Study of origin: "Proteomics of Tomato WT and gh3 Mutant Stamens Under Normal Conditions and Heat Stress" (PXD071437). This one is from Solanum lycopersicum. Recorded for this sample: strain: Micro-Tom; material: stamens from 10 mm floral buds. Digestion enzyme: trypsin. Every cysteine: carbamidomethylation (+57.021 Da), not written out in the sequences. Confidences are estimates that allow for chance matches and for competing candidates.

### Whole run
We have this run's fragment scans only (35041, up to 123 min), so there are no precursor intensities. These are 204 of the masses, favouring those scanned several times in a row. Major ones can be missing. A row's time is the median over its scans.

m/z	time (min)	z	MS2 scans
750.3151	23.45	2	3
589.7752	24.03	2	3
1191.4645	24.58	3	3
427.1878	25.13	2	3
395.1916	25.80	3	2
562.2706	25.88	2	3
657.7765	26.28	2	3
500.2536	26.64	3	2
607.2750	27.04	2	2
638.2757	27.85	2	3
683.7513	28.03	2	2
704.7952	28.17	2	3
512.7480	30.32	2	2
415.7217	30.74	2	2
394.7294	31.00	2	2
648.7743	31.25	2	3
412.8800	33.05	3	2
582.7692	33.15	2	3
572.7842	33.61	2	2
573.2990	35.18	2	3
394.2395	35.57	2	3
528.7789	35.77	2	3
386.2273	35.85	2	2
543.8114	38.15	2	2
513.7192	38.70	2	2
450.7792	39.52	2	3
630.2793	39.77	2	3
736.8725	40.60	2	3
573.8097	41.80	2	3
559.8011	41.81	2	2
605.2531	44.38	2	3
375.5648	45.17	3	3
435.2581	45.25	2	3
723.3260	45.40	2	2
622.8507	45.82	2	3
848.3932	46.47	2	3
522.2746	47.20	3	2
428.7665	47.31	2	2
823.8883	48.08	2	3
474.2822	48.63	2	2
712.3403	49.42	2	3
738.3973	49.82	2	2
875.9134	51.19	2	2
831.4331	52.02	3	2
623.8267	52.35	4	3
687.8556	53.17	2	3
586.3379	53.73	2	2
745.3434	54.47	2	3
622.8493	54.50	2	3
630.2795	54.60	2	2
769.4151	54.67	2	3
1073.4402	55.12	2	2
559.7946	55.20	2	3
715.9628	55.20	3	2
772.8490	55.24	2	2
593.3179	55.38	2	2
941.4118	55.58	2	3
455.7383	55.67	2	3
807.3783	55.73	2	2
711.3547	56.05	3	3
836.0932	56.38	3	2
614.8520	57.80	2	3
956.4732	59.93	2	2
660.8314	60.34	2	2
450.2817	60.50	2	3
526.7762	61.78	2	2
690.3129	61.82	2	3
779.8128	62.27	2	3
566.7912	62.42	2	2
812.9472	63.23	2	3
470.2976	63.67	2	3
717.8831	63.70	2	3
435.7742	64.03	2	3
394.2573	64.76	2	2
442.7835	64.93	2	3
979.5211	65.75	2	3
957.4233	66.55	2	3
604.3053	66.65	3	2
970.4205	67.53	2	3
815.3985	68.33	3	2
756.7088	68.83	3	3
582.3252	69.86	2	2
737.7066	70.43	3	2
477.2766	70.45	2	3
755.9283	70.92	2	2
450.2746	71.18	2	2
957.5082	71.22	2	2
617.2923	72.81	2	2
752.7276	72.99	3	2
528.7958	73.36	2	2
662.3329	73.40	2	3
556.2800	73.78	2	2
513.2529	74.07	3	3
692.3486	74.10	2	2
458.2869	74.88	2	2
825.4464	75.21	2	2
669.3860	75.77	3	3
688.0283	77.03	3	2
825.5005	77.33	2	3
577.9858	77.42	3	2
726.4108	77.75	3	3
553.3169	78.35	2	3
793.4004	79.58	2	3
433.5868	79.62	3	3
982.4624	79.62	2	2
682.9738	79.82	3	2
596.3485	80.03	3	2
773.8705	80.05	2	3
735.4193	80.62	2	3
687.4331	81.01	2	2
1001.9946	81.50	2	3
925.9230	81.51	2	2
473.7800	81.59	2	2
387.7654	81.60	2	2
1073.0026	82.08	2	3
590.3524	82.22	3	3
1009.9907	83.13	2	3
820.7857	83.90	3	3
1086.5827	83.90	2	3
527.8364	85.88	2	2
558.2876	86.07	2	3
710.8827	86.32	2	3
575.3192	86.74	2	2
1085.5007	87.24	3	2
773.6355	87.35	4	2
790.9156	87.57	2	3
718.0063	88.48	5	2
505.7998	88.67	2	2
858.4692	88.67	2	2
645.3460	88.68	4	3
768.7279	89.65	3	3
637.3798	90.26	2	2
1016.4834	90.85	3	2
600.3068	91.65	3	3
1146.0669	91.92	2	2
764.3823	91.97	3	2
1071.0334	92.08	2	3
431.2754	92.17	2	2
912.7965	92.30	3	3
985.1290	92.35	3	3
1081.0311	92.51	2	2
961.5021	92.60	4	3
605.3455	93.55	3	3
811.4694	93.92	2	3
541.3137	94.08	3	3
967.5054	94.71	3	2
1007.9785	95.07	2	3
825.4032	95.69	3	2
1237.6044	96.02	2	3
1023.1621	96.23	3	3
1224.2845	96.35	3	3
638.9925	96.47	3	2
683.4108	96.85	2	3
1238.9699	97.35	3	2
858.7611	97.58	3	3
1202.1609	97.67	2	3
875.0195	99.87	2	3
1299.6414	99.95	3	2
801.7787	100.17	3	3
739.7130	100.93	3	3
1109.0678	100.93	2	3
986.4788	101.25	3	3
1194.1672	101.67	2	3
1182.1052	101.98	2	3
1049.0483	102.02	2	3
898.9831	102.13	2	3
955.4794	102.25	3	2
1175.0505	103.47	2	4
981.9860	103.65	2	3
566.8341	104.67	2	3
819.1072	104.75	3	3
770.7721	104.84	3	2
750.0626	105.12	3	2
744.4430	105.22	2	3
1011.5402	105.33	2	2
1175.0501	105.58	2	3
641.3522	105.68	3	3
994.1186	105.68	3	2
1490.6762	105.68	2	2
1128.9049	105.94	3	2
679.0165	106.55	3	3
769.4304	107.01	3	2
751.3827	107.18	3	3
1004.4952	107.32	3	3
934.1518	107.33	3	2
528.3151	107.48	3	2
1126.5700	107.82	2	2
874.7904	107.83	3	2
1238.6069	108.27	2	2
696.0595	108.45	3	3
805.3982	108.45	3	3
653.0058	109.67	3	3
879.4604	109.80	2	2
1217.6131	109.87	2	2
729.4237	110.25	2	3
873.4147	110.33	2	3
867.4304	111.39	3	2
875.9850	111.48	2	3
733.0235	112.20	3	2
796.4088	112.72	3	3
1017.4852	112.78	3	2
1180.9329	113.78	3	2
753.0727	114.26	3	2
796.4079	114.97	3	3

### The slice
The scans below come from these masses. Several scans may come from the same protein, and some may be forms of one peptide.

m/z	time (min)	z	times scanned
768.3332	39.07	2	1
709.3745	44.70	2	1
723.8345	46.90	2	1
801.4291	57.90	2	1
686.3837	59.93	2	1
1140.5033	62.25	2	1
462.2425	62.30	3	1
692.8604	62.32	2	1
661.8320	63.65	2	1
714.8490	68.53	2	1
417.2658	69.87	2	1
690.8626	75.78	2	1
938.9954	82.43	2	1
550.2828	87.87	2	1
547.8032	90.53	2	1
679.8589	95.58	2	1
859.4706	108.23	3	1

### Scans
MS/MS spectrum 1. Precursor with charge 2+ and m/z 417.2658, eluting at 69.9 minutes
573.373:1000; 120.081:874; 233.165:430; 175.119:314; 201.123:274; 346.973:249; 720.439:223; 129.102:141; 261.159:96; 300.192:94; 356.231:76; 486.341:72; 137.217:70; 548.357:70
Suggested sequence: LFSIVVR
Reliability: fair, 80%
Could also be: LFLKANK, speculative, 15%
More than one sequence is compatible with the scan.
Ion assignments (top candidate): 120.081 is F immonium, 175.119 is y1, 201.123 is int(SI), 233.165 is a2, 261.159 is b2, 300.192 is int(SIV), 356.231 is y3-NH3, 486.341 is y4, 573.373 is y5, 720.439 is y6

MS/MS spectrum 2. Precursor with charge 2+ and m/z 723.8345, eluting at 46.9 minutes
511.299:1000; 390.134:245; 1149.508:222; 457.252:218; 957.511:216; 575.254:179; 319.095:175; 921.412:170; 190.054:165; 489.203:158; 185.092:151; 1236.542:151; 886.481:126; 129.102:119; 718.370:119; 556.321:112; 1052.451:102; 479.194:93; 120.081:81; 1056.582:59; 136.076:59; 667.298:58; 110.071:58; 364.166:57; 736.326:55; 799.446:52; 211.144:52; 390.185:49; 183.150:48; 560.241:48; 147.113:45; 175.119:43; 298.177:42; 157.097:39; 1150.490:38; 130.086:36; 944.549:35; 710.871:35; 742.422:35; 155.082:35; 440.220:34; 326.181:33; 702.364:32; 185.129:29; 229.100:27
Suggested sequence: LPSPMGQSAVDCGK
Reliability: good, 90%
Could also be: nothing close
Ion assignments: 129.102 is y1-H2O, 130.086 is y1-NH3, 147.113 is y1, 183.150 is a2, 211.144 is b2, 298.177 is b3, 364.166 is y3, 479.194 is y4, 560.241 is y5-H2O, 575.254 is y11²⁺, 667.298 is y13²⁺, 736.326 is y7, 921.412 is y9, 1052.451 is y10, 1149.508 is y11, 1236.542 is y12

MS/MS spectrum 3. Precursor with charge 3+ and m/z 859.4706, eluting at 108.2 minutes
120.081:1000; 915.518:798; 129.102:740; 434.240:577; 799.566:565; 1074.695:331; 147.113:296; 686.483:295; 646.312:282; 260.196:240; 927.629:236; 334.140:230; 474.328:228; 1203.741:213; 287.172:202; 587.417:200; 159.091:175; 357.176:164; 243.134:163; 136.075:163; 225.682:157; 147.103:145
Suggested sequence: unidentified

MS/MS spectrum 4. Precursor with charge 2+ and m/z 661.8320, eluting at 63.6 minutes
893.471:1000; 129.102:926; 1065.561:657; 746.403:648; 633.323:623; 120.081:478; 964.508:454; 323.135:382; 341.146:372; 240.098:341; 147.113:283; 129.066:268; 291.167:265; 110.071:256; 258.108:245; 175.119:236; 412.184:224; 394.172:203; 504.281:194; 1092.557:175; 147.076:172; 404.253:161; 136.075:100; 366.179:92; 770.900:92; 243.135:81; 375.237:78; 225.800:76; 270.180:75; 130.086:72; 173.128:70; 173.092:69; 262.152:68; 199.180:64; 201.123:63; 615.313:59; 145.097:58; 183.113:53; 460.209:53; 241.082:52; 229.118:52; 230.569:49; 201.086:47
Suggested sequence: EQTAFIEEISR
Reliability: firm, 99%
Could also be: nothing close
Ion assignments: 120.081 is F immonium, 145.097 is int(TA-CO), 173.092 is int(TA), 173.128 is int(IS-CO), 175.119 is y1, 183.113 is int(IS-H2O), 201.123 is int(IS), 240.098 is b2-H2O, 241.082 is b2-NH3, 243.135 is int(IE), 258.108 is b2, 262.152 is y2, 341.146 is b3-H2O, 375.237 is y3, 412.184 is b4-H2O, 504.281 is y4, 615.313 is y5-H2O, 633.323 is y5, 746.403 is y6, 893.471 is y7, 964.508 is y8, 1065.561 is y9

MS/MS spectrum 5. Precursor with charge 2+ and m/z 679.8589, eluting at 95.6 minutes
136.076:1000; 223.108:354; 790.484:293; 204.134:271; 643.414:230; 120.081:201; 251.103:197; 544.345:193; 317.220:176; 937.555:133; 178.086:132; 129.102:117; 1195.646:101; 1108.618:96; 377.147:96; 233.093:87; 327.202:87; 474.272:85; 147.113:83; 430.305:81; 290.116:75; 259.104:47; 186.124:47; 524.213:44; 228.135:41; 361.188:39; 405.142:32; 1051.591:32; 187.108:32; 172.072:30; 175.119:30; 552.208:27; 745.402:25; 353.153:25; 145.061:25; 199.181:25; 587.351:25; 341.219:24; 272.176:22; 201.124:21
Suggested sequence: YSGNFFVNLLGK
Reliability: firm, 99%
Could also be: nothing close
Ion assignments: 120.081 is F immonium, 129.102 is y1-H2O, 136.076 is Y immonium, 145.061 is int(SG), 147.113 is y1, 172.072 is int(GN), 186.124 is y2-H2O, 187.108 is y2-NH3, 204.134 is y2, 223.108 is a2, 228.135 is int(NL), 233.093 is b2-H2O, 251.103 is b2, 259.104 is int(SGN), 290.116 is b3-H2O, 317.220 is y3, 327.202 is int(VNL), 341.219 is int(NLL), 361.188 is int(FVN), 405.142 is b4-NH3, 430.305 is y4, 474.272 is int(FVNL), 544.345 is y5, 552.208 is b5-NH3, 643.414 is y6, 790.484 is y7, 937.555 is y8, 1051.591 is y9, 1108.618 is y10, 1195.646 is y11

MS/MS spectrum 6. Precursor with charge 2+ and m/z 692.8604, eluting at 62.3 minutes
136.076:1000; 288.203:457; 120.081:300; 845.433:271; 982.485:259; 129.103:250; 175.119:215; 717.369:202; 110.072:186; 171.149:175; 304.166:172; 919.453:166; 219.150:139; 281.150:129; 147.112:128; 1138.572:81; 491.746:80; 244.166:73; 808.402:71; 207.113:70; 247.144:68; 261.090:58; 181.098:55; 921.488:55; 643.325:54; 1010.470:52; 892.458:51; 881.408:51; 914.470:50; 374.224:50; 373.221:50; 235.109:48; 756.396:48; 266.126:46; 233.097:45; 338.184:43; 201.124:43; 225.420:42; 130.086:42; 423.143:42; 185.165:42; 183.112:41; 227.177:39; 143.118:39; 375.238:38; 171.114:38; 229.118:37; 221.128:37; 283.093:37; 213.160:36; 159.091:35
Suggested sequence: VFGVHQWQDLR
Reliability: firm, 99%
Could also be: nothing close
Ion assignments: 110.072 is H immonium, 120.081 is F immonium, 159.091 is W immonium, 175.119 is y1, 201.124 is int(DL-CO), 219.150 is a2, 229.118 is int(DL), 247.144 is b2, 266.126 is int(HQ), 288.203 is y2, 304.166 is b3, 491.746 is b8²⁺, 643.325 is y10²⁺, 717.369 is y5, 845.433 is y6, 982.485 is b8, 1138.572 is y9

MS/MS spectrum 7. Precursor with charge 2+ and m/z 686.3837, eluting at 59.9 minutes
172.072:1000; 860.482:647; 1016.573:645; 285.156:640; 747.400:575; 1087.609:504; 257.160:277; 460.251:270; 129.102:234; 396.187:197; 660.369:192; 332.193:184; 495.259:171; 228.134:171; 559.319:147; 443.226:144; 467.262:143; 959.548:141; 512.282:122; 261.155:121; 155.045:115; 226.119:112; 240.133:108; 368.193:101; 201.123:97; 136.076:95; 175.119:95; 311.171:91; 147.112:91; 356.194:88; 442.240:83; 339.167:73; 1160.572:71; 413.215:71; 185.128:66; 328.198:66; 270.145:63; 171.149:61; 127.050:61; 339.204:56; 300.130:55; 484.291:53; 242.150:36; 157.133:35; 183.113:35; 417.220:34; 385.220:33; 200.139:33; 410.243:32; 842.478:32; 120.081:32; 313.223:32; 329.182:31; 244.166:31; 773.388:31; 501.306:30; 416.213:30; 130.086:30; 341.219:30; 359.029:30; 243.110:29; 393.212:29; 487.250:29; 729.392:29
Suggested sequence: GNIAGVISTVQANK
Reliability: firm, 99%
Could also be: nothing close
Ion assignments: 129.102 is y1-H2O, 130.086 is y1-NH3, 147.112 is y1, 155.045 is b2-NH3, 157.133 is int(IA-CO), 172.072 is b2, 183.113 is int(IS-H2O), 185.128 is int(IA), 200.139 is int(NI-CO), 201.123 is int(IS), 228.134 is int(NI), 242.150 is int(IAG), 257.160 is a3, 261.155 is y2, 285.156 is b3, 311.171 is int(TVQ-H2O), 328.198 is a4, 329.182 is int(TVQ), 332.193 is y3, 339.167 is b4-NH3, 341.219 is int(IAGV), 356.194 is b4, 385.220 is a5, 396.187 is b5-NH3, 413.215 is b5, 416.213 is int(STVQ), 442.240 is y4-H2O, 443.226 is y4-NH3, 460.251 is y4, 484.291 is a6, 495.259 is b6-NH3, 512.282 is b6, 559.319 is y5, 660.369 is y6, 729.392 is y7-H2O, 747.400 is y7, 842.478 is y8-H2O, 860.482 is y8, 959.548 is y9, 1016.573 is y10, 1087.609 is y11

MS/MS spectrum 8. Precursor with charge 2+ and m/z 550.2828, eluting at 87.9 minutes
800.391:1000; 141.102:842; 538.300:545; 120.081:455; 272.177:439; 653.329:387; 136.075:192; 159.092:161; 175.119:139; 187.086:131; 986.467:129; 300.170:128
Suggested sequence: LWFDLYSR
Reliability: firm, 99%
Could also be: nothing close
Ion assignments: 120.081 is F immonium, 136.075 is Y immonium, 159.092 is W immonium, 175.119 is y1, 272.177 is a2, 300.170 is b2, 538.300 is y4, 653.329 is y5, 800.391 is y6, 986.467 is y7

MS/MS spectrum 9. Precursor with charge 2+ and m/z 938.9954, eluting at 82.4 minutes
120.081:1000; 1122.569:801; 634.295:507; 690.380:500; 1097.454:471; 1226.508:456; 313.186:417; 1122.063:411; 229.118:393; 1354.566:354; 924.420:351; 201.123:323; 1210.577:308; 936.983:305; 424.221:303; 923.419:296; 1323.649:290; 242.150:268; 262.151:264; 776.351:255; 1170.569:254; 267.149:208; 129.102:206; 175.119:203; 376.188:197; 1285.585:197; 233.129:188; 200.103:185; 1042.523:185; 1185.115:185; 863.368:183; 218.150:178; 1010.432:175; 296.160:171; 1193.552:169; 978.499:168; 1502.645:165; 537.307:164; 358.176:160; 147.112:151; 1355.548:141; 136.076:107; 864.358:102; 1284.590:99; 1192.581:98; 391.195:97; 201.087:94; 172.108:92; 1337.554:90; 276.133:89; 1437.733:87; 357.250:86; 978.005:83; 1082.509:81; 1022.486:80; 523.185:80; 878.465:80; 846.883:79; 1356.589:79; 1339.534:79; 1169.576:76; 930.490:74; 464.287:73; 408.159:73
Suggested sequence: QALQLLQDNYPEFVAK
Reliability: firm, 99%
Could also be: nothing close
Ion assignments: 120.081 is F immonium, 129.102 is y1-H2O, 136.076 is Y immonium, 147.112 is y1, 172.108 is a2, 200.103 is b2, 201.123 is y2-NH3, 218.150 is y2, 296.160 is b3-NH3, 313.186 is b3, 358.176 is int(EFV-H2O), 376.188 is int(EFV), 424.221 is b4-NH3, 464.287 is y4, 537.307 is b5-NH3, 690.380 is y6, 930.490 is prec-NH3²⁺, 1082.509 is y9, 1169.576 is b10-H2O, 1170.569 is b10-NH3, 1192.581 is y10-H2O, 1193.552 is y10-NH3, 1210.577 is y10, 1323.649 is y11
Likely co-fragmented peptide: ALPYM(+15.99)DFVFGNETEAR, charge 2, m/z 938.43; its peaks: 175.119 is y1, 776.351 is y7, 923.419 is y8, 1022.486 is y9, 1284.590 is y11

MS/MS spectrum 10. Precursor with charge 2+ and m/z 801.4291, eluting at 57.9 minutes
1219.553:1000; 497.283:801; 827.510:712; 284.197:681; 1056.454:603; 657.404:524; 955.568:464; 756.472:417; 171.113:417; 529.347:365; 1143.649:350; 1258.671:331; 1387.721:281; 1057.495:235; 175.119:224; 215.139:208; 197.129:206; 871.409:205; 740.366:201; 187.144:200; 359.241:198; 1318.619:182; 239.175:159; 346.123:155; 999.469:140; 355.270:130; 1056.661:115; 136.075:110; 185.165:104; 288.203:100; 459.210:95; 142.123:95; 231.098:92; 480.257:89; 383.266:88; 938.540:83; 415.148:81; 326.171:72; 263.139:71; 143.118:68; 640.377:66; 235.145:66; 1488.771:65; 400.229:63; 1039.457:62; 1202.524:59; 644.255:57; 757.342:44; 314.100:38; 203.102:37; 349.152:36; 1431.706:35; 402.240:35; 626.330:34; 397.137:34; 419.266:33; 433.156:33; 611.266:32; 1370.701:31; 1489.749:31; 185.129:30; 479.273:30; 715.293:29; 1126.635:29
Suggested sequence: ITEDSTQAVQGLAIR
Reliability: firm, 99%
Could also be: nothing close
Ion assignments: 175.119 is y1, 185.129 is int(LA), 187.144 is a2, 197.129 is b2-H2O, 203.102 is int(TE-CO), 215.139 is b2, 231.098 is int(TE), 288.203 is y2, 326.171 is b3-H2O, 346.123 is int(TED), 359.241 is y3, 433.156 is int(TEDS), 459.210 is b4, 529.347 is y5, 640.377 is y6-NH3, 657.404 is y6, 756.472 is y7, 757.342 is b7-H2O, 827.510 is y8, 938.540 is y9-NH3, 955.568 is y9, 1143.649 is y11, 1258.671 is y12, 1370.701 is y13-NH3, 1387.721 is y13, 1488.771 is y14
Likely co-fragmented peptide: VALVYGQMNEPPGAR, charge 2, m/z 801.41; its peaks: 171.113 is b2, 284.197 is b3, 383.266 is b4, 400.229 is y4, 497.283 is y5, 626.330 is y6, 740.366 is y7, 871.409 is y8, 999.469 is y9, 1219.553 is y11, 1318.619 is y12, 1431.706 is y13

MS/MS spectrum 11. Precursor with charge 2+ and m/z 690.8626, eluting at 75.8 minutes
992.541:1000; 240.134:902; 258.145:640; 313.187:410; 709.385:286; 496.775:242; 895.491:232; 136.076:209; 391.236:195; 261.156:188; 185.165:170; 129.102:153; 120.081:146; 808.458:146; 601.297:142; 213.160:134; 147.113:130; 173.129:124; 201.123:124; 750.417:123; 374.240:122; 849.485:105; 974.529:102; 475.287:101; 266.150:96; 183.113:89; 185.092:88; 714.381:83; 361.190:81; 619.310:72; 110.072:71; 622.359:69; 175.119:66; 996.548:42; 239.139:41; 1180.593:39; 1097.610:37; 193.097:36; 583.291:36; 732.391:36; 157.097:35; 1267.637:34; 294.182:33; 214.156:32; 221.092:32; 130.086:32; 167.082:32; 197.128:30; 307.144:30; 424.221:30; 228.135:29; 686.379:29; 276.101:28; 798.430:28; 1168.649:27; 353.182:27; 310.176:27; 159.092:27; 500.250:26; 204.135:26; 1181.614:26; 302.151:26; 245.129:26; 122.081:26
Suggested sequence: LSGMPSVSFTIGGK
Reliability: firm, 99%
Could also be: nothing close
Ion assignments: 120.081 is F immonium, 129.102 is y1-H2O, 130.086 is y1-NH3, 147.113 is y1, 157.097 is int(PS-CO), 167.082 is int(PS-H2O), 173.129 is a2, 183.113 is b2-H2O, 185.092 is int(PS), 201.123 is b2, 204.135 is y2, 228.135 is int(IGG), 240.134 is b3-H2O, 258.145 is b3, 261.156 is y3, 276.101 is int(SGM), 374.240 is y4, 475.287 is y5, 496.775 is y10²⁺, 619.310 is int(PSVSFT), 622.359 is y6, 709.385 is y7, 808.458 is y8, 895.491 is y9, 974.529 is y10-H2O, 992.541 is y10, 1180.593 is y12, 1267.637 is y13

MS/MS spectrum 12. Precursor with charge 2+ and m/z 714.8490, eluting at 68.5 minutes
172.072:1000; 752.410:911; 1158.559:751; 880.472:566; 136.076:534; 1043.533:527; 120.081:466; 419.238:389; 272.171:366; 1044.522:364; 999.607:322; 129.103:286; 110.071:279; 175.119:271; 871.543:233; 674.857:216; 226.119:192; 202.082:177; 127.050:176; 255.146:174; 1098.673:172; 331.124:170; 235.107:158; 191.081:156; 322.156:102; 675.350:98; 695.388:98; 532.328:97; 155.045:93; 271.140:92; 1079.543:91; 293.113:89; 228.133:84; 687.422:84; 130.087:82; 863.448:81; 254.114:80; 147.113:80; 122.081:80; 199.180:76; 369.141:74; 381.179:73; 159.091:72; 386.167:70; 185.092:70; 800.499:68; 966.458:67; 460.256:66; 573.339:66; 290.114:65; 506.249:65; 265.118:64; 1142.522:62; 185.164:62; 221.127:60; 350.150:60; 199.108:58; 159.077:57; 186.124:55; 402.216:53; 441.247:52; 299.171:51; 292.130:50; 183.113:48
Suggested sequence: GNVDYQGYIFPR
Reliability: firm, 99%
Could also be: nothing close
Ion assignments: 120.081 is F immonium, 136.076 is Y immonium, 155.045 is b2-NH3, 172.072 is b2, 175.119 is y1, 254.114 is b3-NH3, 255.146 is y2-NH3, 271.140 is b3, 272.171 is y2, 292.130 is int(YQ), 369.141 is b4-NH3, 386.167 is b4, 402.216 is y3-NH3, 419.238 is y3, 532.328 is y4, 695.388 is y5, 752.410 is y6, 863.448 is y7-NH3, 880.472 is y7, 1043.533 is y8, 1158.559 is y9

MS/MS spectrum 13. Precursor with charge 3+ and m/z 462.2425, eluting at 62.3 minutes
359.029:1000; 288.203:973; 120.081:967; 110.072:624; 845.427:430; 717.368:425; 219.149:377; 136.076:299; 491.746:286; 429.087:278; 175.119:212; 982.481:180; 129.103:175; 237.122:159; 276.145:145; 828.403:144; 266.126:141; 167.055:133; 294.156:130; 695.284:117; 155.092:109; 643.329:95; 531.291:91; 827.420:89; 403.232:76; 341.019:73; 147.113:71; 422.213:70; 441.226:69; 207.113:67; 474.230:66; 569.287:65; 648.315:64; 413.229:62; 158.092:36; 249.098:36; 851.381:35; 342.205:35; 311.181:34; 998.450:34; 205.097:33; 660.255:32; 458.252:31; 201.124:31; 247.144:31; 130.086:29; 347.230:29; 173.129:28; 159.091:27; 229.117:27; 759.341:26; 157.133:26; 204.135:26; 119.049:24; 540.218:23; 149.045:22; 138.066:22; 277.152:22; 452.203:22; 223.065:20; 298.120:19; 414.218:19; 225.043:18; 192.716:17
The same neutral mass as scan 6, in a different charge state and at about the same time. Recurring here: scan 6's b2, b8, b8²⁺, y1, y2, y5, y6 and y10²⁺.
Suggested sequence: VFGVHQWQDLR
Reliability: firm, 99%
Could also be: nothing close
Ion assignments: 110.072 is H immonium, 120.081 is F immonium, 158.092 is y1-NH3, 159.091 is W immonium, 175.119 is y1, 201.124 is int(DL-CO), 205.097 is int(FG), 219.149 is a2, 229.117 is int(DL), 247.144 is b2, 266.126 is int(HQ), 288.203 is y2, 294.156 is int(GVH), 403.232 is b4, 414.218 is y6-H2O²⁺, 422.213 is int(GVHQ), 441.226 is int(FGVH), 452.203 is int(HQW), 491.746 is b8²⁺, 531.291 is y4, 643.329 is y10²⁺, 717.368 is y5, 827.420 is y6-H2O, 828.403 is y6-NH3, 845.427 is y6, 982.481 is b8

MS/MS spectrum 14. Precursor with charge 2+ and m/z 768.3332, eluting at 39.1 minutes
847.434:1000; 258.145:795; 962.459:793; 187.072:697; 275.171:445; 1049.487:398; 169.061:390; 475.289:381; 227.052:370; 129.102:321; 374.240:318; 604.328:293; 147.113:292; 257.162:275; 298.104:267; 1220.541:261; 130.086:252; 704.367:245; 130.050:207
Suggested sequence: EGEGNSDGWETVQK
Reliability: firm, 99%
Could also be: nothing close
Ion assignments: 129.102 is y1-H2O, 130.086 is y1-NH3, 147.113 is y1, 169.061 is b2-H2O, 187.072 is b2, 257.162 is y2-H2O, 258.145 is y2-NH3, 275.171 is y2, 298.104 is b3-H2O, 374.240 is y3, 475.289 is y4, 604.328 is y5, 847.434 is y7, 962.459 is y8, 1049.487 is y9, 1220.541 is y11

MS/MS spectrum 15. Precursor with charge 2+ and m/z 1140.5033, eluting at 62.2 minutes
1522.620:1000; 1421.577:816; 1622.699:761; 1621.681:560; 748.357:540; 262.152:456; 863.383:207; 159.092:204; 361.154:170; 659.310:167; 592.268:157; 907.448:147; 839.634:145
Suggested sequence: SSWAQVVTGEQEDDGVNTDSR
Reliability: good, 90%
Could also be: nothing close
Ion assignments: 159.092 is W immonium, 262.152 is y2, 361.154 is b3, 592.268 is y5, 659.310 is b6, 748.357 is y7, 863.383 is y8, 1421.577 is y13, 1522.620 is y14, 1621.681 is y15

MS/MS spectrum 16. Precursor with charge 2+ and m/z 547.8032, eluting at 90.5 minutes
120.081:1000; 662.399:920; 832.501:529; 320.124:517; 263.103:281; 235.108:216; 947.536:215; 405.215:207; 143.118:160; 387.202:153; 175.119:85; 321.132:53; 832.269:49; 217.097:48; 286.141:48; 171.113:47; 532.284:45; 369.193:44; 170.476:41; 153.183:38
Suggested sequence: FDGILGLGFR
Reliability: firm, 99%
Could also be: nothing close
Ion assignments: 120.081 is F immonium, 143.118 is int(GI-CO), 171.113 is int(GI), 175.119 is y1, 235.108 is a2, 263.103 is b2, 286.141 is int(DGI), 320.124 is b3, 532.284 is y5-NH3, 662.399 is y6, 832.501 is y8, 947.536 is y9

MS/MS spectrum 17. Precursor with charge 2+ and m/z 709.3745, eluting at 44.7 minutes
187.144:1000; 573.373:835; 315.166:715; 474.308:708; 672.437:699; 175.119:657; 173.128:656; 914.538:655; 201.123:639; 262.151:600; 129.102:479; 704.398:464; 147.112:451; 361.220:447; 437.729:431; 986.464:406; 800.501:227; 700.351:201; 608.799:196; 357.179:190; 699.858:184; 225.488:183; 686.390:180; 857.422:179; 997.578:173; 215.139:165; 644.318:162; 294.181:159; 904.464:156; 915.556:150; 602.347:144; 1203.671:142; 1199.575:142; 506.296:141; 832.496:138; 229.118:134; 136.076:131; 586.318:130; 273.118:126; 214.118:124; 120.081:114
Suggested sequence: IDQM(+15.99)NQVVIVSR
Reliability: firm, 99%
Could also be: nothing close
Ion assignments: 175.119 is y1, 201.123 is a2, 229.118 is b2, 262.151 is y2, 357.179 is b3, 361.220 is y3, 474.308 is y4, 573.373 is y5, 586.318 is y10-H2O²⁺, 644.318 is y11-NH3²⁺, 672.437 is y6, 800.501 is y7, 914.538 is y8, 997.578 is y9-CH4SO

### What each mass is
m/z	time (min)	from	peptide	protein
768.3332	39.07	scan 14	EGEGNSDGWETVQK	EndoU domain-containing protein (A0A3Q7HU84)
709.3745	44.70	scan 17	IDQM(+15.99)NQVVIVSR	Eukaryotic translation initiation factor 3 subunit M (A0A3Q7F9C8)
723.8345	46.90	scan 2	LPSPMGQSAVDCGK	Aspartic proteinase (A0A3Q7F5Y3)
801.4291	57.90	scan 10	ITEDSTQAVQGLAIR	Eukaryotic translation initiation factor 3 subunit M (A0A3Q7F9C8)
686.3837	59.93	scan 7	GNIAGVISTVQANK	Eukaryotic translation initiation factor 3 subunit M (A0A3Q7F9C8)
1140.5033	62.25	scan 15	SSWAQVVTGEQEDDGVNTDSR	EndoU domain-containing protein (A0A3Q7HU84)
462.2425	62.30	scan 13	VFGVHQWQDLR	Eukaryotic translation initiation factor 3 subunit M (A0A3Q7F9C8)
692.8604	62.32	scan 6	VFGVHQWQDLR	Eukaryotic translation initiation factor 3 subunit M (A0A3Q7F9C8)
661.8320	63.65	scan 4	EQTAFIEEISR	EndoU domain-containing protein (A0A3Q7HU84)
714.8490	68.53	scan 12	GNVDYQGYIFPR	EndoU domain-containing protein (A0A3Q7HU84)
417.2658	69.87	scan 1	LFSIVVR (uncertain)	-
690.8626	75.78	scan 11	LSGMPSVSFTIGGK	Aspartic proteinase (A0A3Q7F5Y3)
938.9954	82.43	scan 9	QALQLLQDNYPEFVAK	Patellin-3 (A0A3Q7IUK7)
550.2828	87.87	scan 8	LWFDLYSR	EndoU domain-containing protein (A0A3Q7HU84)
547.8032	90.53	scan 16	FDGILGLGFR	Aspartic proteinase (A0A3Q7F5Y3)
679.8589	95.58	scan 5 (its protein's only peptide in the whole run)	YSGNFFVNLLGK	Translocon Sec61/SecY plug domain-containing protein (A0A3Q7IAQ0) (rests on one peptide)
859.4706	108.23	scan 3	unknown	-

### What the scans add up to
- Scans 2, 11 and 16: 3 peptides of Aspartic proteinase (A0A3Q7F5Y3). These scans cover residues 192-201 and 446-473 of its 538 residues.
- Scans 4, 8, 12, 14 and 15: 5 peptides of EndoU domain-containing protein (LOC101254411, A0A3Q7HU84). These scans cover residues 31-51, 107-120, 249-259, 290-297 and 339-350 of its 432 residues.
- Scans 6, 7, 10, 13 and 17: 4 peptides of Eukaryotic translation initiation factor 3 subunit M (LOC101255548, A0A3Q7F9C8). These scans cover residues 348-359, 364-374 and 382-410 of its 410 residues.